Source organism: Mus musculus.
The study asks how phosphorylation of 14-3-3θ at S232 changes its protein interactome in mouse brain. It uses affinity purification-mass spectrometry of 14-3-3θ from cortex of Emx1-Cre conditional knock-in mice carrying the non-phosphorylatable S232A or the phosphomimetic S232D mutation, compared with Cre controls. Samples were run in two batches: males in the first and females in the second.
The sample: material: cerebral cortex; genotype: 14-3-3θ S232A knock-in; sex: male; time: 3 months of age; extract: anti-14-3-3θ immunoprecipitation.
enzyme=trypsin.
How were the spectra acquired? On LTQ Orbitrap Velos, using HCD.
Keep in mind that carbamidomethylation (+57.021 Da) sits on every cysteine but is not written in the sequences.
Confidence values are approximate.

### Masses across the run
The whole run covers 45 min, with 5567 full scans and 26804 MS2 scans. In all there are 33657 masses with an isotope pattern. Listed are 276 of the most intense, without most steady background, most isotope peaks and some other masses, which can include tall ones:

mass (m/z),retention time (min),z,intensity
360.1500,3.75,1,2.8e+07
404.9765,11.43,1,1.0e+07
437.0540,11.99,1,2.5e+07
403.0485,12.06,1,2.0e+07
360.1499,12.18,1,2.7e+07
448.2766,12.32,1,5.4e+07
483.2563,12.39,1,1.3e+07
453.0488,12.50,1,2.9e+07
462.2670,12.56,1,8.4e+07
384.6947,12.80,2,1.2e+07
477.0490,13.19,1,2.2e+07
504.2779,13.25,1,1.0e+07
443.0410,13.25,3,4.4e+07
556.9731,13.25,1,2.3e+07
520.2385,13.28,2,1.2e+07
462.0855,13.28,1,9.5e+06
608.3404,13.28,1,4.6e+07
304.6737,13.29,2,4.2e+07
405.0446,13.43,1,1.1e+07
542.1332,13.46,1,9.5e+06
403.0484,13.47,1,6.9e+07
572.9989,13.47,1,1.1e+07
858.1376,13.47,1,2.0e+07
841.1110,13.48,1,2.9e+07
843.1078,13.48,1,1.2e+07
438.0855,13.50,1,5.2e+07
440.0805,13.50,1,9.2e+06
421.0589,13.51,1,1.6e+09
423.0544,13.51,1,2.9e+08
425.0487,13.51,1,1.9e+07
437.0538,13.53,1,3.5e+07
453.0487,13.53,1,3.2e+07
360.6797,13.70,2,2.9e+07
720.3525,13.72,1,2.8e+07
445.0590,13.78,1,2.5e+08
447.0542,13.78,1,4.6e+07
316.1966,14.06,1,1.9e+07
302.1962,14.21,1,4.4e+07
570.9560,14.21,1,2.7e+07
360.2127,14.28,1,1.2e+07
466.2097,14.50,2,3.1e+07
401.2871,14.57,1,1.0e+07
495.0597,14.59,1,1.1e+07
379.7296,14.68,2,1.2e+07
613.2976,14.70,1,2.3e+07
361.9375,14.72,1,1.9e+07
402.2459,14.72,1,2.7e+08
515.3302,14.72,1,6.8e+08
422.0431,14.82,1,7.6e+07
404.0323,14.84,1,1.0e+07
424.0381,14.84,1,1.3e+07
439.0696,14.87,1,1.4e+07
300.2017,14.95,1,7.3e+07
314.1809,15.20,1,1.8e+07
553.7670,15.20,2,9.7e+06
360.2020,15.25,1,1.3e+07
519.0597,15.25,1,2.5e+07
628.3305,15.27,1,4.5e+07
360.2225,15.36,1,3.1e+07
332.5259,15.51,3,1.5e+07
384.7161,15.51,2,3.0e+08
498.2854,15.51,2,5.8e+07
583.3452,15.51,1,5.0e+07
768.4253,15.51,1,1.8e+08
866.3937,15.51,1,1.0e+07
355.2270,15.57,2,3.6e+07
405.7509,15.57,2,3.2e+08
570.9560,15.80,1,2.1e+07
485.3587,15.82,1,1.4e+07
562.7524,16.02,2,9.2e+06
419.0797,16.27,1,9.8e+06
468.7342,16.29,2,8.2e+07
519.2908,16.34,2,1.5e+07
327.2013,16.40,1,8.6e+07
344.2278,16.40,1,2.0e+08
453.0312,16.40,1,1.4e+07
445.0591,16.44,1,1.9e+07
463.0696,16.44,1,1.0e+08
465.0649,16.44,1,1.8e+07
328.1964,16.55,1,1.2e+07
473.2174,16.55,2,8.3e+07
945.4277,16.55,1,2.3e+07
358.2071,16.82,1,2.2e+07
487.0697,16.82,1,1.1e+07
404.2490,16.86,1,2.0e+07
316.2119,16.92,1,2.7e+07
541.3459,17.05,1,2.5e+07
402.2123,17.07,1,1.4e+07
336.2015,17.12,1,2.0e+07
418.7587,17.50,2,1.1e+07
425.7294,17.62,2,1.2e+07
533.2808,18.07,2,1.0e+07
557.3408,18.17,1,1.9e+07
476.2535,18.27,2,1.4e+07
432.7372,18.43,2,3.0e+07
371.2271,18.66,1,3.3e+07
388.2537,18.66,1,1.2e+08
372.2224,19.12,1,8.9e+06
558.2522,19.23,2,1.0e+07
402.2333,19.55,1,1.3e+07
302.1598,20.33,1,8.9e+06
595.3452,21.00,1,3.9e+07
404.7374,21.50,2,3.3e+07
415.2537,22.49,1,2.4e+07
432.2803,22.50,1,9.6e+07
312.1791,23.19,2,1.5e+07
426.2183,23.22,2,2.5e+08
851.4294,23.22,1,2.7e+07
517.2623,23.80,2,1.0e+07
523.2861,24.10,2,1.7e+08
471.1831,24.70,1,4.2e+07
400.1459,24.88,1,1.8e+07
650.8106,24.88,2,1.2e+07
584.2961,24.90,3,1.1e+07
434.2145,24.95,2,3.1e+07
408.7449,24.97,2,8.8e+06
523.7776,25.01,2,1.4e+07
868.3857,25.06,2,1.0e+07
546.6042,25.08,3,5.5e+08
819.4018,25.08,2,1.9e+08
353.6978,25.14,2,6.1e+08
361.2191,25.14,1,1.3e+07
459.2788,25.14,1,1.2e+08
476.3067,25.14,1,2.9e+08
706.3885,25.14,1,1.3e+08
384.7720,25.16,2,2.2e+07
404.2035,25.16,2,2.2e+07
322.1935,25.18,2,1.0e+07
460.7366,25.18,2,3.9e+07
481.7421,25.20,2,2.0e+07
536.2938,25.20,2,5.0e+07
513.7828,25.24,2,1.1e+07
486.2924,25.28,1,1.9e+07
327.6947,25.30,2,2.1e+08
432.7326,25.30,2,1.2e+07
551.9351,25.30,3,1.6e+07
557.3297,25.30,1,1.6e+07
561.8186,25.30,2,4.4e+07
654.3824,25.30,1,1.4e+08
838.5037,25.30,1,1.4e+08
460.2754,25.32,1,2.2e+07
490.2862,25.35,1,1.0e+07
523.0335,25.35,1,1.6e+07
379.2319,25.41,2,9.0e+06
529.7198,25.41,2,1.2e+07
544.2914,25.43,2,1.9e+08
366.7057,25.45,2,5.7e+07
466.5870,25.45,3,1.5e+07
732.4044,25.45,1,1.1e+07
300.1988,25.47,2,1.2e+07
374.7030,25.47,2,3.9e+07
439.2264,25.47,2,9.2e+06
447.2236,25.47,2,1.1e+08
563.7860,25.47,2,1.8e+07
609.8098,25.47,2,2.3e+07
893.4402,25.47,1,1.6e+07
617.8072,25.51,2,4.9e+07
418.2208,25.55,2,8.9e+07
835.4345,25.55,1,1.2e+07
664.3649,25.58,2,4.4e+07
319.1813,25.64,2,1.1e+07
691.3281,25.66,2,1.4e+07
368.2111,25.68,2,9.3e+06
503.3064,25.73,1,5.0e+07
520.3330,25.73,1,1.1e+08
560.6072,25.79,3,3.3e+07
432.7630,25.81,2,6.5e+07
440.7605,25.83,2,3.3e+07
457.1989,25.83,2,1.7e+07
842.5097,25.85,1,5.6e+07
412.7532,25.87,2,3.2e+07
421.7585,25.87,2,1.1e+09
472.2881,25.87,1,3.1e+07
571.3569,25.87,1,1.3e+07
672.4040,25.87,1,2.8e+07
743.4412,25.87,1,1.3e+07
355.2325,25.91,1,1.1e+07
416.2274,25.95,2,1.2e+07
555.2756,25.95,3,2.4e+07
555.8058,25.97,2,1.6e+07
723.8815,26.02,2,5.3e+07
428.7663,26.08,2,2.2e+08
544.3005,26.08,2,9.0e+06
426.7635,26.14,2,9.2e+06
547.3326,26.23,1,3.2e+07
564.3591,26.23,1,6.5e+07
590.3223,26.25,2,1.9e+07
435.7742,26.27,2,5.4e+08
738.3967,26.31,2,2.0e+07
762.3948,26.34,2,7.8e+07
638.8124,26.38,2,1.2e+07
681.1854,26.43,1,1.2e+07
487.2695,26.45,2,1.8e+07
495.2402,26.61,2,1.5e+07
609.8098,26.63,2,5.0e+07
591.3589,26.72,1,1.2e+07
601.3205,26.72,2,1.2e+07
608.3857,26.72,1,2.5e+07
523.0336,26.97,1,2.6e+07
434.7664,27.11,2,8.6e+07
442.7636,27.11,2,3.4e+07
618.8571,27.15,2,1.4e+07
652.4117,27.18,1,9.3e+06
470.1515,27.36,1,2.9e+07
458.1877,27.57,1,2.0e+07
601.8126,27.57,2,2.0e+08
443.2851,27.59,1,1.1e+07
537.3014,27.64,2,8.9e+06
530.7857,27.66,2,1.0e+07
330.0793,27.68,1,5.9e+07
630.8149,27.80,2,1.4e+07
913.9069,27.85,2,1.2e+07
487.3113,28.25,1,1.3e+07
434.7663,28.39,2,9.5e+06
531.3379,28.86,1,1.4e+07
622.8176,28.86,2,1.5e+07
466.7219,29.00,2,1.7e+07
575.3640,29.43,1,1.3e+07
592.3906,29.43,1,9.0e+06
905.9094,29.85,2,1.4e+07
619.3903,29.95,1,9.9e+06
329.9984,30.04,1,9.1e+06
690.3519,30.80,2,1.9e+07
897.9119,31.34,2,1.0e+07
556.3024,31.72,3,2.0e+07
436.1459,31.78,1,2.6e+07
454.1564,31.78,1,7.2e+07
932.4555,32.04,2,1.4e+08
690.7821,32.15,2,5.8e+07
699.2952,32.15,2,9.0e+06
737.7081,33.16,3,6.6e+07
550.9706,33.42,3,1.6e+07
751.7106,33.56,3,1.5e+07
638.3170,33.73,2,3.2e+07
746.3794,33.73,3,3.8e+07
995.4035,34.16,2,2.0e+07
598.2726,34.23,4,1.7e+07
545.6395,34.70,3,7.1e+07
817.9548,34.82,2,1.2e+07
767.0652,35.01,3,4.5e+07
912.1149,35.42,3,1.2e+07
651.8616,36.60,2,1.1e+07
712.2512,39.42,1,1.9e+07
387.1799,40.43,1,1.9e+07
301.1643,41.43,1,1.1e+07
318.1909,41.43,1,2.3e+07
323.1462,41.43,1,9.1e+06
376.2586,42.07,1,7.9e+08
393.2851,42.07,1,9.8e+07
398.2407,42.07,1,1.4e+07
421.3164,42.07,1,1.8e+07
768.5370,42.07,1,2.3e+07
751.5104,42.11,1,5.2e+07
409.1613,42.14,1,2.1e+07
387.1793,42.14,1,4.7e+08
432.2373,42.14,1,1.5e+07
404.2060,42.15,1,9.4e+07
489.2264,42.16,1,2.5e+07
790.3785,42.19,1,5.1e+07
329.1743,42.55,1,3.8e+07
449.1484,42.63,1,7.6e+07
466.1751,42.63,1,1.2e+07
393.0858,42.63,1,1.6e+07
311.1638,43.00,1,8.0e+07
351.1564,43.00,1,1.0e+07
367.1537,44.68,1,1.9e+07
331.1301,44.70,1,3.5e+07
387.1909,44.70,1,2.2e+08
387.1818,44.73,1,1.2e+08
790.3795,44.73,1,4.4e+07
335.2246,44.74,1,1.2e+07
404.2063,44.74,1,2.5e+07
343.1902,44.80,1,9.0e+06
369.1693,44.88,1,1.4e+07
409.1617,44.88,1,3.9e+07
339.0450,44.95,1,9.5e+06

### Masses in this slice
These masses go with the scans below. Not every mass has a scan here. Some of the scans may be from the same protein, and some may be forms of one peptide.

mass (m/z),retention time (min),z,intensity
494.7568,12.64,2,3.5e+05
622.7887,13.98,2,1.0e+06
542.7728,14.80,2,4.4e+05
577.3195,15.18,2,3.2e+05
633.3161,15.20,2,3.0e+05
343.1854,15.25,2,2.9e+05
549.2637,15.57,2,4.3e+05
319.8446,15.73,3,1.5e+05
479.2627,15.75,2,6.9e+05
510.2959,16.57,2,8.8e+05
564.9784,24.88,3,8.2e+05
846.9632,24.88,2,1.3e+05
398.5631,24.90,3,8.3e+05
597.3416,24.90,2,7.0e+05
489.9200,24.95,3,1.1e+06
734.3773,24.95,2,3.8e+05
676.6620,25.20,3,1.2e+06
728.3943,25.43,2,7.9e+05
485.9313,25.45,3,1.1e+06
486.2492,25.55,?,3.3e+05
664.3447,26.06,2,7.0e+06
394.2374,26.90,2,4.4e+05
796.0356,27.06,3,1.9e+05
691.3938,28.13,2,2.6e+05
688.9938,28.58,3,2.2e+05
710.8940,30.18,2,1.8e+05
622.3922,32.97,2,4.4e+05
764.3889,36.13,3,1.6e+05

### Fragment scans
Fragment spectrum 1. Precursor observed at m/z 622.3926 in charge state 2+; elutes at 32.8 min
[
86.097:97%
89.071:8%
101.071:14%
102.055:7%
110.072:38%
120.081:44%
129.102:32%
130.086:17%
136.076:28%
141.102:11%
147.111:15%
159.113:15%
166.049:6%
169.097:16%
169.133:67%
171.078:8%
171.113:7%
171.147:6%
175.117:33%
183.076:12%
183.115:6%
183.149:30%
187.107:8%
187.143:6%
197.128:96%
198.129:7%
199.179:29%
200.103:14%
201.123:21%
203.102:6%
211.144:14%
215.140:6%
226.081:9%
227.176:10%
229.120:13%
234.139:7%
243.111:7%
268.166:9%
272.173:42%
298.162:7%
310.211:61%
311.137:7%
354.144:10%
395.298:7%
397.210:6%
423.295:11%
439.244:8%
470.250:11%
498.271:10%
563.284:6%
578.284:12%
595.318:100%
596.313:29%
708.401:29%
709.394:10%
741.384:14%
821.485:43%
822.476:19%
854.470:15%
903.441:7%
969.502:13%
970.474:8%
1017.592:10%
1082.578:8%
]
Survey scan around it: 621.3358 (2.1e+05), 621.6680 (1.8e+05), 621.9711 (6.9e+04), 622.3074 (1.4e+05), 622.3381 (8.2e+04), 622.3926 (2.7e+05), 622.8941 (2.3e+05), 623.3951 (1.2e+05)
Suggested sequence: LIPVILPPEPR - 0.99
Fragment ions: imm L/I = 86.097, imm E = 102.055, y1 = 175.117, a2 = 199.179, b2 = 227.176, y2 = 272.173, y5^2 = 298.162, internal IPV = 310.211, a4 = 395.298, b4 = 423.295, y4 = 498.271, y5-NH3 = 578.284, y5 = 595.318, y5 iso1 = 596.313, y6 = 708.401, y6 iso1 = 709.394, y7 = 821.485, y7 iso1 = 822.476, y9 = 1017.592

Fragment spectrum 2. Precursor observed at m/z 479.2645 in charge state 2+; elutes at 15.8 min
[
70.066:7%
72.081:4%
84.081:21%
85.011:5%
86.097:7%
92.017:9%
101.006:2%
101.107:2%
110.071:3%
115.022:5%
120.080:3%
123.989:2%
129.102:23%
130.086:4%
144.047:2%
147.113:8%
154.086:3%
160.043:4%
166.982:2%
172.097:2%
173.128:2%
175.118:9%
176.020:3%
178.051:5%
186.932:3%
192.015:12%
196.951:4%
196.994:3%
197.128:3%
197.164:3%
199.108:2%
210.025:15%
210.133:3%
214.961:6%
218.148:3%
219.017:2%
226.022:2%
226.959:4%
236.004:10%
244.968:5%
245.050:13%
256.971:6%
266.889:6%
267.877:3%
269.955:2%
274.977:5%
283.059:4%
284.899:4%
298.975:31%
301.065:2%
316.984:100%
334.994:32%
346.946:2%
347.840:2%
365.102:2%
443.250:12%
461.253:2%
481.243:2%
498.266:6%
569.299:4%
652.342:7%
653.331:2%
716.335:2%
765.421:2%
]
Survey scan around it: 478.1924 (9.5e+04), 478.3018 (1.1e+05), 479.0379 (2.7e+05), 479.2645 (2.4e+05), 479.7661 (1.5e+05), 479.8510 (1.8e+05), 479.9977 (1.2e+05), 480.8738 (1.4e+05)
Suggested sequence: KIM(+15.99)APPER - 0.90
Fragment ions: imm P = 70.066, imm K-NH3 = 84.081, imm L/I = 86.097, a1 = 101.107, y1 = 175.118, b4-NH3 = 443.250, y4-NH3 = 481.243, y4 = 498.266, y5 = 569.299, y6-CH4SO = 652.342, y6 = 716.335, b7-H2O = 765.421

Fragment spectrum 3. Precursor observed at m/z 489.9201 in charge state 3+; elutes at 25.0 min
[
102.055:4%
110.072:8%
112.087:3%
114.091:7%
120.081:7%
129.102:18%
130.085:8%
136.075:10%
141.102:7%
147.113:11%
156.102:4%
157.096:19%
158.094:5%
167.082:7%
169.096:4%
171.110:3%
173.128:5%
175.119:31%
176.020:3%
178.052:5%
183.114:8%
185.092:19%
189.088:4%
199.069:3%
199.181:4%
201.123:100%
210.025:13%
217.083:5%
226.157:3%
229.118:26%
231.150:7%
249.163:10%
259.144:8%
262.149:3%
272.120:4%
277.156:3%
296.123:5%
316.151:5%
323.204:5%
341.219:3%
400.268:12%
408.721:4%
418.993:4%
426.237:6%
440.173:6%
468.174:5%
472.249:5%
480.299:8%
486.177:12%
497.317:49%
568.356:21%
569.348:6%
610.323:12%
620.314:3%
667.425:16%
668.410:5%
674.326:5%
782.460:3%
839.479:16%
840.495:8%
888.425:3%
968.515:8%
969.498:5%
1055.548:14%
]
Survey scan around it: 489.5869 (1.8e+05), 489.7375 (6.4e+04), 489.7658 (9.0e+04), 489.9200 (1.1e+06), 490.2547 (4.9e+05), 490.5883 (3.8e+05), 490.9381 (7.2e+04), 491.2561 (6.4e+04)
Suggested sequence: DLSPSEGDVAPPKR - 0.99
Fragment ions: imm E = 102.055, imm R-NH3 = 112.087, internal AP-CO = 141.102, internal SP-CO = 157.096, y1-NH3 = 158.094, internal SP-H2O = 167.082, internal AP = 169.096, internal VA = 171.110, y1 = 175.119, internal SP = 185.092, internal SE-CO = 189.088, internal SE-H2O = 199.069, a2 = 201.123, internal SE = 217.083, internal PK = 226.157, b2 = 229.118, y4^2 = 249.163, internal SPS = 272.120, b3 = 316.151, internal PPK = 323.204, y3 = 400.268, internal PSEGD = 486.177, y4 = 497.317, y5 = 568.356, y12^2 = 620.314, y6 = 667.425, y7 = 782.460, y8 = 839.479, y8 iso1 = 840.495, y9 = 968.515, y10 = 1055.548

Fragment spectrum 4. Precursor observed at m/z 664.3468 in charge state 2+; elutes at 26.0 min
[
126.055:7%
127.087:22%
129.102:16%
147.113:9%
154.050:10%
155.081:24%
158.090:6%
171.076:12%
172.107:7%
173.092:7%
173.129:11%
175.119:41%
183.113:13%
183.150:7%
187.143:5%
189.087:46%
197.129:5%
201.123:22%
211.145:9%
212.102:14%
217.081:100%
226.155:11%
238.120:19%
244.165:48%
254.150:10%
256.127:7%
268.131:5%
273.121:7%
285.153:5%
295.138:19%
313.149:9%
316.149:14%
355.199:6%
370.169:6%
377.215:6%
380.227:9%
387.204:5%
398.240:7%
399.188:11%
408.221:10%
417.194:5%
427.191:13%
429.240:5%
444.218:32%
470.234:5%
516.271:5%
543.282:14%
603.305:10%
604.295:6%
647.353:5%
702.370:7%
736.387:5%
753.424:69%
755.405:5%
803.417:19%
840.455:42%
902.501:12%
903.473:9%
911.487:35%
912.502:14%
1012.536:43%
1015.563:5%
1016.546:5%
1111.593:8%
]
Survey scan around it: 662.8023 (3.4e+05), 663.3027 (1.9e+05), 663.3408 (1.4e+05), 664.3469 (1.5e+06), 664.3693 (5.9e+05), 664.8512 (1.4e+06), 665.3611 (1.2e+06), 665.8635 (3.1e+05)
Suggested sequence: SEVTASPLVGPDR - 0.99
Fragment ions: internal GP-CO = 127.087, internal GP = 155.081, y1-NH3 = 158.090, internal TA = 173.092, internal VT-CO = 173.129, y1 = 175.119, internal VT-H2O = 183.113, internal PL-CO = 183.150, a2 = 189.087, internal VT = 201.123, internal PL = 211.145, b2 = 217.081, internal ASP-H2O = 238.120, internal VGP = 254.150, internal ASP = 256.127, y2-NH3 = 273.121, b3 = 316.149, y3-NH3 = 370.169, y7^2 = 377.215, b4-H2O = 399.188, b4 = 417.194, y4-NH3 = 427.191, y4 = 444.218, y5 = 543.282, y7-NH3 = 736.387, y7 = 753.424, y8 = 840.455, y9 = 911.487, y9 iso1 = 912.502, y10 = 1012.536, y11 = 1111.593

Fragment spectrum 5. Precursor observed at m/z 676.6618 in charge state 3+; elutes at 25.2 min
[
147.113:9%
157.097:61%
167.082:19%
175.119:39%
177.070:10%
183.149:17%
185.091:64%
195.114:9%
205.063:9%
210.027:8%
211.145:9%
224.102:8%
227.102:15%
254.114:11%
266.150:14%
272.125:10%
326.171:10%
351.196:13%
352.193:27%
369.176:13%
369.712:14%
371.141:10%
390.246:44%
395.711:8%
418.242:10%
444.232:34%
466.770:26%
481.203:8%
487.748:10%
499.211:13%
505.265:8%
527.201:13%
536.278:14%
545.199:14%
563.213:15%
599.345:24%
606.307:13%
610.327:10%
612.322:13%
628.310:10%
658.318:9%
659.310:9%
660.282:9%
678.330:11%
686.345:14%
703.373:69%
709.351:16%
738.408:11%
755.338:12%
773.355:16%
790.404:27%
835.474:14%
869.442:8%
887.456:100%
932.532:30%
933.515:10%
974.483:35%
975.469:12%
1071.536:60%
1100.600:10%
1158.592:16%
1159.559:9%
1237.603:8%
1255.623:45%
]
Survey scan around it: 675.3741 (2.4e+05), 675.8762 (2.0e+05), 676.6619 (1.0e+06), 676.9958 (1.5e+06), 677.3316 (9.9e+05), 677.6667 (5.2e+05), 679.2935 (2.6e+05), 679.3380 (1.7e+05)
Suggested sequence: M(+15.99)GPSSSPIPSPSPSPTDSKR - 0.99
Fragment ions: internal PS-CO = 157.097, internal PS-H2O = 167.082, y1 = 175.119, a2 = 177.070, internal PI-CO = 183.149, internal PS = 185.091, b2 = 205.063, internal PI = 211.145, internal PSS-H2O = 254.114, internal PSS = 272.125, y6^2 = 352.193, internal PSPS = 369.176, b4-H2O = 371.141, y3 = 390.246, y7^2 = 395.711, y8^2 = 444.232, y9^2 = 487.748, b6-CH4SO = 499.211, y4 = 505.265, y10^2 = 536.278, b6-H2O = 545.199, b6 = 563.213, y5 = 606.307, y12^2 = 628.310, b7 = 660.282, y6-NH3 = 686.345, y6 = 703.373, b8-CH4SO = 709.351, b8-H2O = 755.338, b8 = 773.355, y7 = 790.404, y8-H2O = 869.442, y8 = 887.456, y9 = 974.483, y10 = 1071.536, y11 = 1158.592, y12-H2O = 1237.603, y12 = 1255.623

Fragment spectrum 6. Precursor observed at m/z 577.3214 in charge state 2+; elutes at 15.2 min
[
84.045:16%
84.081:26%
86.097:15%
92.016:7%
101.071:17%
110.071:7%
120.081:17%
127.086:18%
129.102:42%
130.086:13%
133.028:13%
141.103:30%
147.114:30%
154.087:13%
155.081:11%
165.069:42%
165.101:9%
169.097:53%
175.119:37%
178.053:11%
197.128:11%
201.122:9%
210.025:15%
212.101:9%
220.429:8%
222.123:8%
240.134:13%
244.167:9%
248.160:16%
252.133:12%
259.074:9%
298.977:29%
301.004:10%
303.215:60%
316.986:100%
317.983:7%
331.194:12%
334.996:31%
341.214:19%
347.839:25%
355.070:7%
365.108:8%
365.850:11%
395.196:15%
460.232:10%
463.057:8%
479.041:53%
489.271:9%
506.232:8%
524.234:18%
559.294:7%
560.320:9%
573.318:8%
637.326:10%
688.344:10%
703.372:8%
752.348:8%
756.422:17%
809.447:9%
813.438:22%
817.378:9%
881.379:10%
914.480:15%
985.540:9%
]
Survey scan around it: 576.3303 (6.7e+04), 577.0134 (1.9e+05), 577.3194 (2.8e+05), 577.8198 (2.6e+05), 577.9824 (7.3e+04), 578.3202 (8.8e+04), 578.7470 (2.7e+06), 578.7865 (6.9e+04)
Suggested sequence: APATGPVAADKR - 0.99
Fragment ions: imm K-NH3 = 84.081, a2 = 141.103, b2 = 169.097, y1 = 175.119, b3-H2O = 222.123, b3 = 240.134, y2 = 303.215, y4 = 489.271, y5 = 560.320, y7 = 756.422, y8 = 813.438, y9 = 914.480, y10 = 985.540

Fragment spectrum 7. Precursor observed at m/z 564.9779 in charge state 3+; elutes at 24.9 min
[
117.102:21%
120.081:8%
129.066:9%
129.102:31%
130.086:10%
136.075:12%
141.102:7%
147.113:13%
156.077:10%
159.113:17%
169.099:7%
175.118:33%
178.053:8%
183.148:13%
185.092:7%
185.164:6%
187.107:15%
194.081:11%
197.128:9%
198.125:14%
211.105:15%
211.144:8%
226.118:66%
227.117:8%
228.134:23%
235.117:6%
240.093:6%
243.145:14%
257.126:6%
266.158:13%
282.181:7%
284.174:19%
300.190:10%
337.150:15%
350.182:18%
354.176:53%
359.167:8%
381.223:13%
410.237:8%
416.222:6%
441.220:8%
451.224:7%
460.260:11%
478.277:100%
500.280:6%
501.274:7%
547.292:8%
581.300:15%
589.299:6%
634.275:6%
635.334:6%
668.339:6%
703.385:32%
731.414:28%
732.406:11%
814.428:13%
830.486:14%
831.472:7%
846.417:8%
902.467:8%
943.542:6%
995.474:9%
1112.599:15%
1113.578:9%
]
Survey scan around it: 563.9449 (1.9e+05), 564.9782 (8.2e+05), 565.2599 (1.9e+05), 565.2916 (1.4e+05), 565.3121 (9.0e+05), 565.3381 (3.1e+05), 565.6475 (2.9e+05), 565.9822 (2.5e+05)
Suggested sequence: VQPQQPLAQPQPPHK - 0.99
Fragment ions: y1-H2O = 129.102, y1-NH3 = 130.086, y1 = 147.113, b2-NH3 = 211.105, b2 = 228.134, y2-H2O = 266.158, internal PLA = 282.181, y2 = 284.174, internal QPQ = 354.176, y3 = 381.223, internal QPLA = 410.237, y7^2 = 416.222, internal PQQP = 451.224, y4-H2O = 460.260, y4 = 478.277, b5 = 581.300, y5-NH3 = 589.299, y6 = 703.385, y7-NH3 = 814.428, y8 = 902.467, y10 = 1112.599

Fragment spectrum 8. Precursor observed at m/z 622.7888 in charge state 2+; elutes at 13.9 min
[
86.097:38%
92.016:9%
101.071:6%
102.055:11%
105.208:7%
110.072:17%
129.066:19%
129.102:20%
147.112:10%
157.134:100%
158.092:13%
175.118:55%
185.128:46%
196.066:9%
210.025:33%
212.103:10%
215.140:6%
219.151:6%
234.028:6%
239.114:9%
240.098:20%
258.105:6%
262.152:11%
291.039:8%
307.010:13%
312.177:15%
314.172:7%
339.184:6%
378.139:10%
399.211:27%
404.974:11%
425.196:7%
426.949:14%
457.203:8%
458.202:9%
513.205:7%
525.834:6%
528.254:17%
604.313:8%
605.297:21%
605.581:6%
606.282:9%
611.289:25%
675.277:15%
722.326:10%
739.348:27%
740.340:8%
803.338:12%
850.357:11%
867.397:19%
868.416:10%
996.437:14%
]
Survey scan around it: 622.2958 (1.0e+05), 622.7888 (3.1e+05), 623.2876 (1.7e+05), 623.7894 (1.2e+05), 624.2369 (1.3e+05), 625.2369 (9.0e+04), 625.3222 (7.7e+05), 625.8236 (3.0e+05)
Suggested sequence: ALEQQM(+15.99)ESHR - 0.99
Fragment ions: imm L/I = 86.097, imm Q = 101.071, imm E = 102.055, imm H = 110.072, a2 = 157.134, y1-NH3 = 158.092, y1 = 175.118, b2 = 185.128, internal EQ-H2O = 240.098, internal EQ = 258.105, y2 = 312.177, b3 = 314.172, y3 = 399.211, b4-NH3 = 425.196, y7-H2O^2 = 457.203, y4 = 528.254, y5-CH4SO = 611.289, y5 = 675.277, y6-CH4SO = 739.348, y6-CH4SO iso1 = 740.340, y6 = 803.338, y7-CH4SO = 867.397, y8-CH4SO = 996.437

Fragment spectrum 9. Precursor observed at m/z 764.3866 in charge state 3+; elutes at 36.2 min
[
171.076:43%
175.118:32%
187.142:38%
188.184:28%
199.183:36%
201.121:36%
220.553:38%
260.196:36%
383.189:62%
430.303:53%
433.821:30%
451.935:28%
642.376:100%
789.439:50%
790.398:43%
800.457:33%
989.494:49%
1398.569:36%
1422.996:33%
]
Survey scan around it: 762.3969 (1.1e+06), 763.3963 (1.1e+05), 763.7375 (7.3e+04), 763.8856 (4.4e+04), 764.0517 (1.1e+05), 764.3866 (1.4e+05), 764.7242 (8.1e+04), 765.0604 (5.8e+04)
Suggested sequence: STELEKDAQEGLAEFPDGLIK isolated at M+1 - 0.90
Fragment ions: b2-H2O = 171.076, y3^2 = 187.142, y2 = 260.196, internal PDGL = 383.189, y4 = 430.303, y6 = 642.376, y7 = 789.439, y9 = 989.494

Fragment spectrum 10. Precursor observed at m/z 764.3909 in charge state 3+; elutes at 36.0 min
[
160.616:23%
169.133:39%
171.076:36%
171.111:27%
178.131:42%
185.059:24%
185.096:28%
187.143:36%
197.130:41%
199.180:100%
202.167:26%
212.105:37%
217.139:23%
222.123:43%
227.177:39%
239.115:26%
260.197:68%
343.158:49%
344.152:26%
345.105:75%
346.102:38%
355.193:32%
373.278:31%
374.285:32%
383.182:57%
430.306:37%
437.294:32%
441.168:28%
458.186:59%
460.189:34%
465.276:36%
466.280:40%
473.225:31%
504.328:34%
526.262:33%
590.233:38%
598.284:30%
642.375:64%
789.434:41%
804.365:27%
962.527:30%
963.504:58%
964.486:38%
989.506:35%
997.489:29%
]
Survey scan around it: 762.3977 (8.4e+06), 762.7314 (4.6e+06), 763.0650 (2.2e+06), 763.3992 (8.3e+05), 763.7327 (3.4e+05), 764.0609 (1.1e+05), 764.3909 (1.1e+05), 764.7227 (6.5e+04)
Suggested sequence: STELEKDAQEGLAEFPDGLIK isolated at M+1 - 0.80
Fragment ions: b2-H2O = 171.076, y3^2 = 187.143, y2 = 260.197, y3 = 373.278, y4 = 430.306, y6 = 642.375, y7 = 789.434, y9 = 989.506

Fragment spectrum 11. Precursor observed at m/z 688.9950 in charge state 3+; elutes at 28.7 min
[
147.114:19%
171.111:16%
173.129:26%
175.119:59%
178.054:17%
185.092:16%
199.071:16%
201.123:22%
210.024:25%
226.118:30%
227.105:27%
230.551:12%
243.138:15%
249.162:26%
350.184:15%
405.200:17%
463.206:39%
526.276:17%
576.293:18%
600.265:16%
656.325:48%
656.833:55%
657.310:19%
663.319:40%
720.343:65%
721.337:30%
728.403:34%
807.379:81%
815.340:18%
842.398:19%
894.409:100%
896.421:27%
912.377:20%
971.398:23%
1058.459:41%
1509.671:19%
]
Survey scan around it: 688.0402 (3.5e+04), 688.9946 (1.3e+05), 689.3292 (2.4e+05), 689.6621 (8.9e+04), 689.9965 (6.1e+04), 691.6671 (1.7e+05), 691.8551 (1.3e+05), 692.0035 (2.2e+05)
Suggested sequence: KPPEFEGGESLSSGSLCQR - 0.99
Fragment ions: internal SL-CO = 173.129, y1 = 175.119, internal SL = 201.123, internal PE = 227.105, y3 = 463.206, y4 = 576.293, internal PPEFE = 600.265, y5 = 663.319, y6 = 720.343, y6 iso1 = 721.337, y7 = 807.379, b8 = 842.398, y8 = 894.409, b10 = 1058.459

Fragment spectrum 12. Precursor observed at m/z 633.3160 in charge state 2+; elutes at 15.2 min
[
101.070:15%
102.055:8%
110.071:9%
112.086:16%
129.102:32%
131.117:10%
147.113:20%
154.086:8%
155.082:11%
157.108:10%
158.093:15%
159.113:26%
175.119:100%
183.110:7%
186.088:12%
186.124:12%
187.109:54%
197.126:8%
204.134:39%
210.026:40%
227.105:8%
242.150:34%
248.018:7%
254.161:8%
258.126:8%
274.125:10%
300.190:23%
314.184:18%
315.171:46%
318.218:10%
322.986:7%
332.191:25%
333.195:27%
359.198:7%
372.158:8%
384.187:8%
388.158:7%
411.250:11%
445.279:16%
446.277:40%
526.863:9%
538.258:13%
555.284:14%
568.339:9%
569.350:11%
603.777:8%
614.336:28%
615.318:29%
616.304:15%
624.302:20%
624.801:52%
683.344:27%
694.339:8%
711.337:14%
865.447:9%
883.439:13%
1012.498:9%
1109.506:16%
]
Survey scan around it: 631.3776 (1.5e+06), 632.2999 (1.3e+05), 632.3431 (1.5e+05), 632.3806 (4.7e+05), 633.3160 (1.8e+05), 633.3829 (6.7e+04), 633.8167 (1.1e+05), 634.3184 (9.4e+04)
Suggested sequence: RPEAEGAPGPER - 0.99
Fragment ions: imm E = 102.055, imm R-NH3 = 112.086, y1-H2O = 157.108, y1-NH3 = 158.093, y1 = 175.119, b2 = 254.161, y3-NH3 = 384.187, y5-NH3 = 538.258, y5 = 555.284, prec-H2O^2 = 624.302, prec-NH3^2 = 624.801, y7 = 683.344, b7-NH3 = 694.339, b7 = 711.337, b9 = 865.447, y9 = 883.439, y10 = 1012.498, y11 = 1109.506

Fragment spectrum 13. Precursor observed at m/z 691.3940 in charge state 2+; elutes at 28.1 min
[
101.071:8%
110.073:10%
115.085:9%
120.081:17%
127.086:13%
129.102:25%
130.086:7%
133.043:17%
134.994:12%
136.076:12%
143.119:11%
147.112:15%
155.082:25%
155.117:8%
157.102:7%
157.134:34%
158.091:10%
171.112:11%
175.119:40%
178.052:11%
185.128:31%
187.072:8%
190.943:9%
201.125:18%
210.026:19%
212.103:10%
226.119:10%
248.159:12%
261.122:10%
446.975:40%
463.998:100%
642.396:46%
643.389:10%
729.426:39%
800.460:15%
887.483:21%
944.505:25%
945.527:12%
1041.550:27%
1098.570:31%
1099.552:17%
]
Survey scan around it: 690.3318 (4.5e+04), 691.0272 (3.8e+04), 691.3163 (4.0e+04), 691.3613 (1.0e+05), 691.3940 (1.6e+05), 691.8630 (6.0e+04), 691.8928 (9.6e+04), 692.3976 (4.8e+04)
Suggested sequence: ALVGPGSASPVASIR - 0.99
Fragment ions: a2 = 157.134, y1-NH3 = 158.091, y1 = 175.119, b2 = 185.128, internal GPG = 212.103, y6 = 642.396, y6 iso1 = 643.389, y7 = 729.426, y8 = 800.460, y9 = 887.483, y10 = 944.505, y11 = 1041.550, y12 = 1098.570

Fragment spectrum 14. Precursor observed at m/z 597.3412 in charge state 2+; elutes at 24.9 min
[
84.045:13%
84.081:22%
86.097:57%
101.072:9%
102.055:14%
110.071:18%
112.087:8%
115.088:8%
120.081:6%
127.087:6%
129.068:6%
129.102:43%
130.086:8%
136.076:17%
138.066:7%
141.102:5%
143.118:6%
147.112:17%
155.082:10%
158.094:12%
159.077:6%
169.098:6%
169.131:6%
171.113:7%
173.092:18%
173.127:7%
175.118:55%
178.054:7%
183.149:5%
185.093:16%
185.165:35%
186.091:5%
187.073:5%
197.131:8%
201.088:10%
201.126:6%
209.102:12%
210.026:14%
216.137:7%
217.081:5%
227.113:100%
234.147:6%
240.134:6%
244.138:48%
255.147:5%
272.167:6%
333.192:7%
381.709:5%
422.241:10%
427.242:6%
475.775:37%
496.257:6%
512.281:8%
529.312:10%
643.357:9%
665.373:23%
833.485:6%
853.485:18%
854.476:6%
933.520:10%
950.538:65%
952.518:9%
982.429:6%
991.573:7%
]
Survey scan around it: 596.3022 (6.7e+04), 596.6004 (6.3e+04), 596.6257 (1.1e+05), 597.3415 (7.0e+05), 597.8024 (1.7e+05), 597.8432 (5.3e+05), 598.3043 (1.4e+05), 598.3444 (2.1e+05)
Suggested sequence: SRPPLNPVSAR - 0.99
Fragment ions: imm L/I = 86.097, imm R-NH3 = 112.087, y1-NH3 = 158.094, internal SA = 159.077, internal PV-CO = 169.131, y1 = 175.118, internal PV = 197.131, a2 = 216.137, b2-NH3 = 227.113, b2 = 244.138, y3 = 333.192, b7^2 = 381.709, b8-H2O^2 = 422.241, y8^2 = 427.242, y9^2 = 475.775, y5-NH3 = 512.281, y5 = 529.312, y6 = 643.357, b6 = 665.373, y8 = 853.485, y8 iso1 = 854.476, y9-NH3 = 933.520, y9 = 950.538

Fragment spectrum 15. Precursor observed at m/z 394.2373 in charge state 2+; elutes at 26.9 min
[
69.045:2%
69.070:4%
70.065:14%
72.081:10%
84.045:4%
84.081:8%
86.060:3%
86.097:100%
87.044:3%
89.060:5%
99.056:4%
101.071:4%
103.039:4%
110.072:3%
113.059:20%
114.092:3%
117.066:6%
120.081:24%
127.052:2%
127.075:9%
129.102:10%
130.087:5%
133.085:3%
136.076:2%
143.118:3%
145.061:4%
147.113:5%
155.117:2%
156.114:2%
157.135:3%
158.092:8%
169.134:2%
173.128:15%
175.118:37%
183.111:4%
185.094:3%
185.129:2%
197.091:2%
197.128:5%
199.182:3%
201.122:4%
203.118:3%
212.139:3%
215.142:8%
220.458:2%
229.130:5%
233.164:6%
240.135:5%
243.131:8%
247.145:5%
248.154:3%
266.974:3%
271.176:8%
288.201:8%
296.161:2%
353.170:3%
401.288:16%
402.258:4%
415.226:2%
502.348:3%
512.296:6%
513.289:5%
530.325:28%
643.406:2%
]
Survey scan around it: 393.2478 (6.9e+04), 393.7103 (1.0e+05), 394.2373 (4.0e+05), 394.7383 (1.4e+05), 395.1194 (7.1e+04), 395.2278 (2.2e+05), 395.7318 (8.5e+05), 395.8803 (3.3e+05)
Suggested sequence: GSIEILR - 0.90
Fragment ions: imm E-H2O = 84.045, imm L/I = 86.097, a2 = 117.066, b2-H2O = 127.052, b2 = 145.061, y1-NH3 = 158.092, internal SI-CO = 173.128, y1 = 175.118, internal SI-H2O = 183.111, internal SI = 201.122, internal IE-CO = 215.142, b3-H2O = 240.135, internal IE = 243.131, y2-NH3 = 271.176, y2 = 288.201, y3 = 401.288, y4-NH3 = 513.289, y4 = 530.325, y5 = 643.406

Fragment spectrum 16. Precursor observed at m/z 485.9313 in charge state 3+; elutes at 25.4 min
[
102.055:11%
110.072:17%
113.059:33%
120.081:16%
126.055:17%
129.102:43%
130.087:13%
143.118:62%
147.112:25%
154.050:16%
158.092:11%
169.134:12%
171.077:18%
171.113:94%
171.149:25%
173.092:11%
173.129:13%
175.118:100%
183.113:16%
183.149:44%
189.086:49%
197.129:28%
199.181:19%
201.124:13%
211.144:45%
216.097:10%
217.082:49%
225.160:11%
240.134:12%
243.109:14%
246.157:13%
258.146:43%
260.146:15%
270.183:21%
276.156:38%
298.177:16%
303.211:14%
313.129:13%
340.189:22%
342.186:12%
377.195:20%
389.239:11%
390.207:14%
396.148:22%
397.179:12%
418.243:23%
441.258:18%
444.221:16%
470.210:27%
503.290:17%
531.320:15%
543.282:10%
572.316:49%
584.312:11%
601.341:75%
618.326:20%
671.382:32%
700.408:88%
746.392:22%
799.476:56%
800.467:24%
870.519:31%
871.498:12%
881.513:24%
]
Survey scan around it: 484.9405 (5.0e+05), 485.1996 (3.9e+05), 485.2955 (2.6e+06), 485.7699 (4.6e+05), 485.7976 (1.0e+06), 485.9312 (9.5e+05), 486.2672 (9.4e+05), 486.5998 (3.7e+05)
Relative to scan 4, this peptide measures about 128.09 Da heavier. Recurring here: that scan's b2. Moved by the same mass, divided by the ion's charge: scan 4's y1 to 303.211 (y2 here), y4 to 572.316 (y5 here), y5 to 671.382 (y6 here), y7 to 881.513 (y8 here), y7^2 to 441.258 (y8^2 here).
Suggested sequence: SEVTASPLVGPDRK - 0.99
Fragment ions: imm E = 102.055, y1-H2O = 129.102, y1-NH3 = 130.087, y1 = 147.112, a2 = 189.086, b2 = 217.082, y4^2 = 258.146, internal SPL = 298.177, y2 = 303.211, y3 = 418.243, y8^2 = 441.258, b5-H2O = 470.210, y5 = 572.316, y6 = 671.382, y8 = 881.513
Probably co-isolated: VAVVNQIAR, charge 2, m/z 485.30; its peaks: b2 = 171.113, y1 = 175.118, y2 = 246.157, b3 = 270.183, y5 = 601.341, y6 = 700.408, y7 = 799.476, y8 = 870.519

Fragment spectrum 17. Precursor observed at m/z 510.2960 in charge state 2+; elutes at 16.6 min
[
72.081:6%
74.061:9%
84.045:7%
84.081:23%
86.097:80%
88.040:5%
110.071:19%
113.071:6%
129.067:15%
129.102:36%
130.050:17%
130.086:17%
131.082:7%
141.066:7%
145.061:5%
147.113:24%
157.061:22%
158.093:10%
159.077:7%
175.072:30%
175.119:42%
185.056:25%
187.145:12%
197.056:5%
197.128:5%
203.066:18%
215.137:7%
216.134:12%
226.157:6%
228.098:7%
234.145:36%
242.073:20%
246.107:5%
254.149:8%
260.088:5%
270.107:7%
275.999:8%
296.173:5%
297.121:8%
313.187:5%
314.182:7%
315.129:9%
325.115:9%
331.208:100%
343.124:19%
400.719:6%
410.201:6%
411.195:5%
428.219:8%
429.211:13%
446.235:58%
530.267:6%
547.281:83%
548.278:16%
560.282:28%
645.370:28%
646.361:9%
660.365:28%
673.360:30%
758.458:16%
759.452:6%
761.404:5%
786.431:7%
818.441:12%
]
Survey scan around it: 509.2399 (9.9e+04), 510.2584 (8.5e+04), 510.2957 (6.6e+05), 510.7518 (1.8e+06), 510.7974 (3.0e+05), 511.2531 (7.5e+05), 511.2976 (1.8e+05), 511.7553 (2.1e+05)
Suggested sequence: RGTSTGIISK - 0.90
Fragment ions: imm T = 74.061, imm K-NH3 = 84.081, imm L/I = 86.097, y1-H2O = 129.102, y1-NH3 = 130.086, y1 = 147.113, y2-H2O = 216.134, internal GTS-H2O = 228.098, y2 = 234.145, internal GTS = 246.107, b6 = 560.282, a7 = 645.370, b7 = 673.360

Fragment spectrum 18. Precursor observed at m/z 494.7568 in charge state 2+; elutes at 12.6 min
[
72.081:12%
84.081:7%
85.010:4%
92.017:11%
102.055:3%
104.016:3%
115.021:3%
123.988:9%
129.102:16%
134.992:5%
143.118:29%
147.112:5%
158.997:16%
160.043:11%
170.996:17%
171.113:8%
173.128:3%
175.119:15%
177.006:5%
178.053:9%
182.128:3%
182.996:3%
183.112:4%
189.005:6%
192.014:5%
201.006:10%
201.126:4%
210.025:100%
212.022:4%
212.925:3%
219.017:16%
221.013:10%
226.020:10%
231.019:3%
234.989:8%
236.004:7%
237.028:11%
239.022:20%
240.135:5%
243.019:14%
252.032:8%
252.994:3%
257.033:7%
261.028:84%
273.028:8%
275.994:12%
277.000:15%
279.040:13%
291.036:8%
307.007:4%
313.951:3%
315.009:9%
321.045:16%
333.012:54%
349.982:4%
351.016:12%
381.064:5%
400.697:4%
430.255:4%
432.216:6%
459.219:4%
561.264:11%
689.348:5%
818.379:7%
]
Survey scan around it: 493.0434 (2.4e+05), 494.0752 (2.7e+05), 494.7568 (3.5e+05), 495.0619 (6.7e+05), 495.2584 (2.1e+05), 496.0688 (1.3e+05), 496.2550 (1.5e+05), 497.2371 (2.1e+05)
Suggested sequence: AVEKEQER - 0.90
Fragment ions: imm V = 72.081, imm K-NH3 = 84.081, imm E = 102.055, a2 = 143.118, b2 = 171.113, y1 = 175.119, y6-H2O^2 = 400.697, y3 = 432.216, y4 = 561.264, y5 = 689.348, y6 = 818.379

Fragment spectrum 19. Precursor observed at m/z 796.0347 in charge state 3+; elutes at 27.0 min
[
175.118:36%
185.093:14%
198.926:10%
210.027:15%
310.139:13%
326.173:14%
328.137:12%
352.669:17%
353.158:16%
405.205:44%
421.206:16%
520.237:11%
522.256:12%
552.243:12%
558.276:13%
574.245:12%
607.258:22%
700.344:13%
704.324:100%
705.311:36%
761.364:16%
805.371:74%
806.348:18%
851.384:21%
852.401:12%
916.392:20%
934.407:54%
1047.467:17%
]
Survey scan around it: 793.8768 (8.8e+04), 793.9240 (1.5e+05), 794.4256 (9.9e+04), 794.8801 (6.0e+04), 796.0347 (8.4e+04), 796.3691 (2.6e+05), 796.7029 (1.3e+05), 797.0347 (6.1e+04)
Suggested sequence: GDTPPPETITDTNLETPSDTER - 0.90
Fragment ions: y1 = 175.118, internal PS = 185.093, y6^2 = 352.669, b4-H2O = 353.158, y3 = 405.205, internal PPPE = 421.206, y4 = 520.237, internal PPPET = 522.256, y5 = 607.258, y6 = 704.324, y7 = 805.371, y8-H2O = 916.392, y8 = 934.407, y9 = 1047.467

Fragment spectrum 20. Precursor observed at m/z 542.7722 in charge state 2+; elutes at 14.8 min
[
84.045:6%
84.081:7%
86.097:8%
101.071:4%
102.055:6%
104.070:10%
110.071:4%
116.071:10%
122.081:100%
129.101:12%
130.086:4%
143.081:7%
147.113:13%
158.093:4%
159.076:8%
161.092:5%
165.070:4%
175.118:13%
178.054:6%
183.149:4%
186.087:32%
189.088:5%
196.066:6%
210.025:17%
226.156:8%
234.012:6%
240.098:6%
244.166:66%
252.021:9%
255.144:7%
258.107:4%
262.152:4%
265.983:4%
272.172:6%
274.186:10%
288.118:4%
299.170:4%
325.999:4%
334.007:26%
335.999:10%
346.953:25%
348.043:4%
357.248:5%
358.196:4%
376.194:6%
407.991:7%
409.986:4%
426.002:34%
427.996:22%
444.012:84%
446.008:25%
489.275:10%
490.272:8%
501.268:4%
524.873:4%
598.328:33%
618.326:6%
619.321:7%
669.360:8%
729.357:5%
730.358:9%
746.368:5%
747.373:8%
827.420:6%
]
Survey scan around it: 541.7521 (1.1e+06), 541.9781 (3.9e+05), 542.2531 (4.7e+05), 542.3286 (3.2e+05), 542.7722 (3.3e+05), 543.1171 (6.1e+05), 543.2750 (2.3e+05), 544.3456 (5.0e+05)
Suggested sequence: TGEQAPASAPR - 0.90
Fragment ions: imm E-H2O = 84.045, imm Q = 101.071, imm E = 102.055, y1-NH3 = 158.093, b2 = 159.076, y1 = 175.118, y2-NH3 = 255.144, y2 = 272.172, b3 = 288.118, y5 = 501.268, y6 = 598.328, y7 = 669.360
Probably co-isolated: STM(+15.99)QELNSR, charge 2, m/z 541.25; its peaks: b2 = 189.088, y2 = 262.152, y3 = 376.194, y4 = 489.275, y5 = 618.326, y6 = 746.368

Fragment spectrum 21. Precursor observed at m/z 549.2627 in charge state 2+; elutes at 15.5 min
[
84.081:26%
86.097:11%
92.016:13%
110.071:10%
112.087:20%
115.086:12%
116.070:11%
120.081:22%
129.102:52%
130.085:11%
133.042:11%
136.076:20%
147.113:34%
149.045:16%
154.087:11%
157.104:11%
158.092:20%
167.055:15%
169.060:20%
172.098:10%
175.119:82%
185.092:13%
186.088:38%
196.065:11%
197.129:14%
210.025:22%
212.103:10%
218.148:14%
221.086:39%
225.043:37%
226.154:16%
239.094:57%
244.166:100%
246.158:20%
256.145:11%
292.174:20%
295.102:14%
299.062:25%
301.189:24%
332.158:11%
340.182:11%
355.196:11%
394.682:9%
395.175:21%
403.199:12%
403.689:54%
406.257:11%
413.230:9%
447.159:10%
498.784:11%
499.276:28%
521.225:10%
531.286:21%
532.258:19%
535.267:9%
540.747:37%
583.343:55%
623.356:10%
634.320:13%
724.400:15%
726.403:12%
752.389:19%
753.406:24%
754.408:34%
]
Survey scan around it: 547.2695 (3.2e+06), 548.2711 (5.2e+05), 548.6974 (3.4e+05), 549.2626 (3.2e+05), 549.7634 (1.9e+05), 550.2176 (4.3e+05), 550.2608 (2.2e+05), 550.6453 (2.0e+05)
Suggested sequence: RNTYVCER - 0.90
Fragment ions: imm R-NH3 = 112.087, imm C(cam) = 133.042, imm Y = 136.076, y1-NH3 = 158.092, y1 = 175.119, y3-NH3 = 447.159, b4 = 535.267, prec-NH3^2 = 540.747, b5 = 634.320

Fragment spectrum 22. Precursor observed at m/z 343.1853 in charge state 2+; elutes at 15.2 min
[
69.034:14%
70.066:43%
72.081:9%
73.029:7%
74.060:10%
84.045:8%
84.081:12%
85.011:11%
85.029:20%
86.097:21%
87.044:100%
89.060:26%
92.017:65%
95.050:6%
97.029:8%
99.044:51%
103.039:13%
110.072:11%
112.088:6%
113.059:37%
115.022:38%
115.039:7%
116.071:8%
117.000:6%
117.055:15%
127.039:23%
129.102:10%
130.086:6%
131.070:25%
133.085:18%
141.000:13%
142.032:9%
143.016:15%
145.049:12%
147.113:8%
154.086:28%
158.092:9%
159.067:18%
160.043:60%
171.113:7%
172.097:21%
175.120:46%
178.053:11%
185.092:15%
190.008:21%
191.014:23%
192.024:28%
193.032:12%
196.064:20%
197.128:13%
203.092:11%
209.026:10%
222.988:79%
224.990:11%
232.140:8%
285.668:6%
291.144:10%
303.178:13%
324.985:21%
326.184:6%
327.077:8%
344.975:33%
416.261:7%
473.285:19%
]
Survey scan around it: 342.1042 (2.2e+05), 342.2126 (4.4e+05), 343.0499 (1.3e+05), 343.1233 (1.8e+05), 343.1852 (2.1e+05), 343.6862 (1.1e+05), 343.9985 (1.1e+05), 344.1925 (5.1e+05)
Suggested sequence: DPGLAGR - 0.90
Fragment ions: imm P = 70.066, imm L/I = 86.097, imm R-NH3 = 112.088, y1-NH3 = 158.092, y1 = 175.120, a2 = 185.092, y2 = 232.140, y6^2 = 285.668, y3 = 303.178, y4 = 416.261, y5 = 473.285

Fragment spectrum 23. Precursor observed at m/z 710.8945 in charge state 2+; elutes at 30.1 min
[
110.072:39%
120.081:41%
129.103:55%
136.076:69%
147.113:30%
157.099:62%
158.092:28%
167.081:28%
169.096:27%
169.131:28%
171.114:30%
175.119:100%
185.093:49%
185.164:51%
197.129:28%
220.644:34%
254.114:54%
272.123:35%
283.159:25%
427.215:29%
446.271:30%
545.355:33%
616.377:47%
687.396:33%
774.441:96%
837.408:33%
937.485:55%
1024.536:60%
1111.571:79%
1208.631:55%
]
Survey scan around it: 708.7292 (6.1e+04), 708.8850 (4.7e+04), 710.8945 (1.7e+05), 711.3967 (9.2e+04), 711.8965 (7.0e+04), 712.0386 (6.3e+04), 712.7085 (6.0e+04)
Suggested sequence: LVPSSYSAAVASLR - 0.99
Fragment ions: imm Y = 136.076, internal PS-CO = 157.099, y1-NH3 = 158.092, internal PS-H2O = 167.081, internal VP-CO = 169.131, internal AV = 171.114, y1 = 175.119, internal PS = 185.093, a2 = 185.164, internal VP = 197.129, internal PSS-H2O = 254.114, internal PSS = 272.123, y4 = 446.271, y6 = 616.377, y7 = 687.396, y8 = 774.441, y9 = 937.485, y10 = 1024.536, y11 = 1111.571, y12 = 1208.631

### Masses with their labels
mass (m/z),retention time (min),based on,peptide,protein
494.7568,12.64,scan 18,AVEKEQER,Hcn1
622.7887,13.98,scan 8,ALEQQM(+15.99)ESHR,Kif5c
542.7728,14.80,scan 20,TGEQAPASAPR,Ptprs
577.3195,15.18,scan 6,APATGPVAADKR,Hcn1
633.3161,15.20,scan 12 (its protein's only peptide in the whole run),RPEAEGAPGPER,Otud7a (rests on one peptide)
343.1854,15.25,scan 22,DPGLAGR,Madd
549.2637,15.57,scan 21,RNTYVCER,Mark1
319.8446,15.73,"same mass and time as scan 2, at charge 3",KIM(+15.99)APPER,Cracdl
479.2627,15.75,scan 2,KIM(+15.99)APPER,Cracdl
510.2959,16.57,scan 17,RGTSTGIISK,Mark1
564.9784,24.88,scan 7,VQPQQPLAQPQPPHK,Rapgef2
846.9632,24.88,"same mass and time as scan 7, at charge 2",VQPQQPLAQPQPPHK,Rapgef2
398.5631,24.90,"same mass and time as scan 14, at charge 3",SRPPLNPVSAR,Spire1
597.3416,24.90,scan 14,SRPPLNPVSAR,Spire1
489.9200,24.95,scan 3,DLSPSEGDVAPPKR,Cracdl
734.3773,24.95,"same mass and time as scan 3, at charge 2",DLSPSEGDVAPPKR,Cracdl
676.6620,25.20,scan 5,M(+15.99)GPSSSPIPSPSPSPTDSKR,Prkcg
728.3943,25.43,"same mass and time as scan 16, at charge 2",SEVTASPLVGPDRK,Mark1
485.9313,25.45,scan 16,SEVTASPLVGPDRK,Mark1
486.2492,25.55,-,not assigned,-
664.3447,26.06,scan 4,SEVTASPLVGPDR,Mark1
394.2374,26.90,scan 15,GSIEILR,Kcnh2 (or a close relative)
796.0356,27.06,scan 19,GDTPPPETITDTNLETPSDTER,Cracdl
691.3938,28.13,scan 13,ALVGPGSASPVASIR,Kcnh2
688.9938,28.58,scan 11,KPPEFEGGESLSSGSLCQR,Mark1
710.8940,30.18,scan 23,LVPSSYSAAVASLR,Atp2b4
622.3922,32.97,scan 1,LIPVILPPEPR,Cracdl
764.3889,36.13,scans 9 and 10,STELEKDAQEGLAEFPDGLIK isolated at M+1,Tiam2

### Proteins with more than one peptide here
- Scans 1, 2, 3 and 19: 4 peptides of Capping protein inhibiting regulator of actin like (Cracdl, E9Q3M9). These scans cover residues 518-525, 610-623, 658-679 and 999-1009 of its 1175 residues.
- Scans 4, 11, 16, 17 and 21: 5 peptides of Serine/threonine-protein kinase MARK1 (Mark1, Q8VHJ5). These scans cover residues 371-389, 470-483, 502-509 and 646-655 of its 795 residues.
- Scans 6 and 18: 2 peptides of Potassium/sodium hyperpolarization-activated cyclic nucleotide-gated channel 1 (Hcn1, O88704). These scans cover residues 25-36 and 108-115 of its 910 residues.
- Scans 13 and 15: 2 peptides of Voltage-gated inwardly rectifying potassium channel KCNH2 (Kcnh2, O35219). These scans cover residues 233-247 and 787-793 of its 1162 residues. 1 of the peptides could also come from a close relative.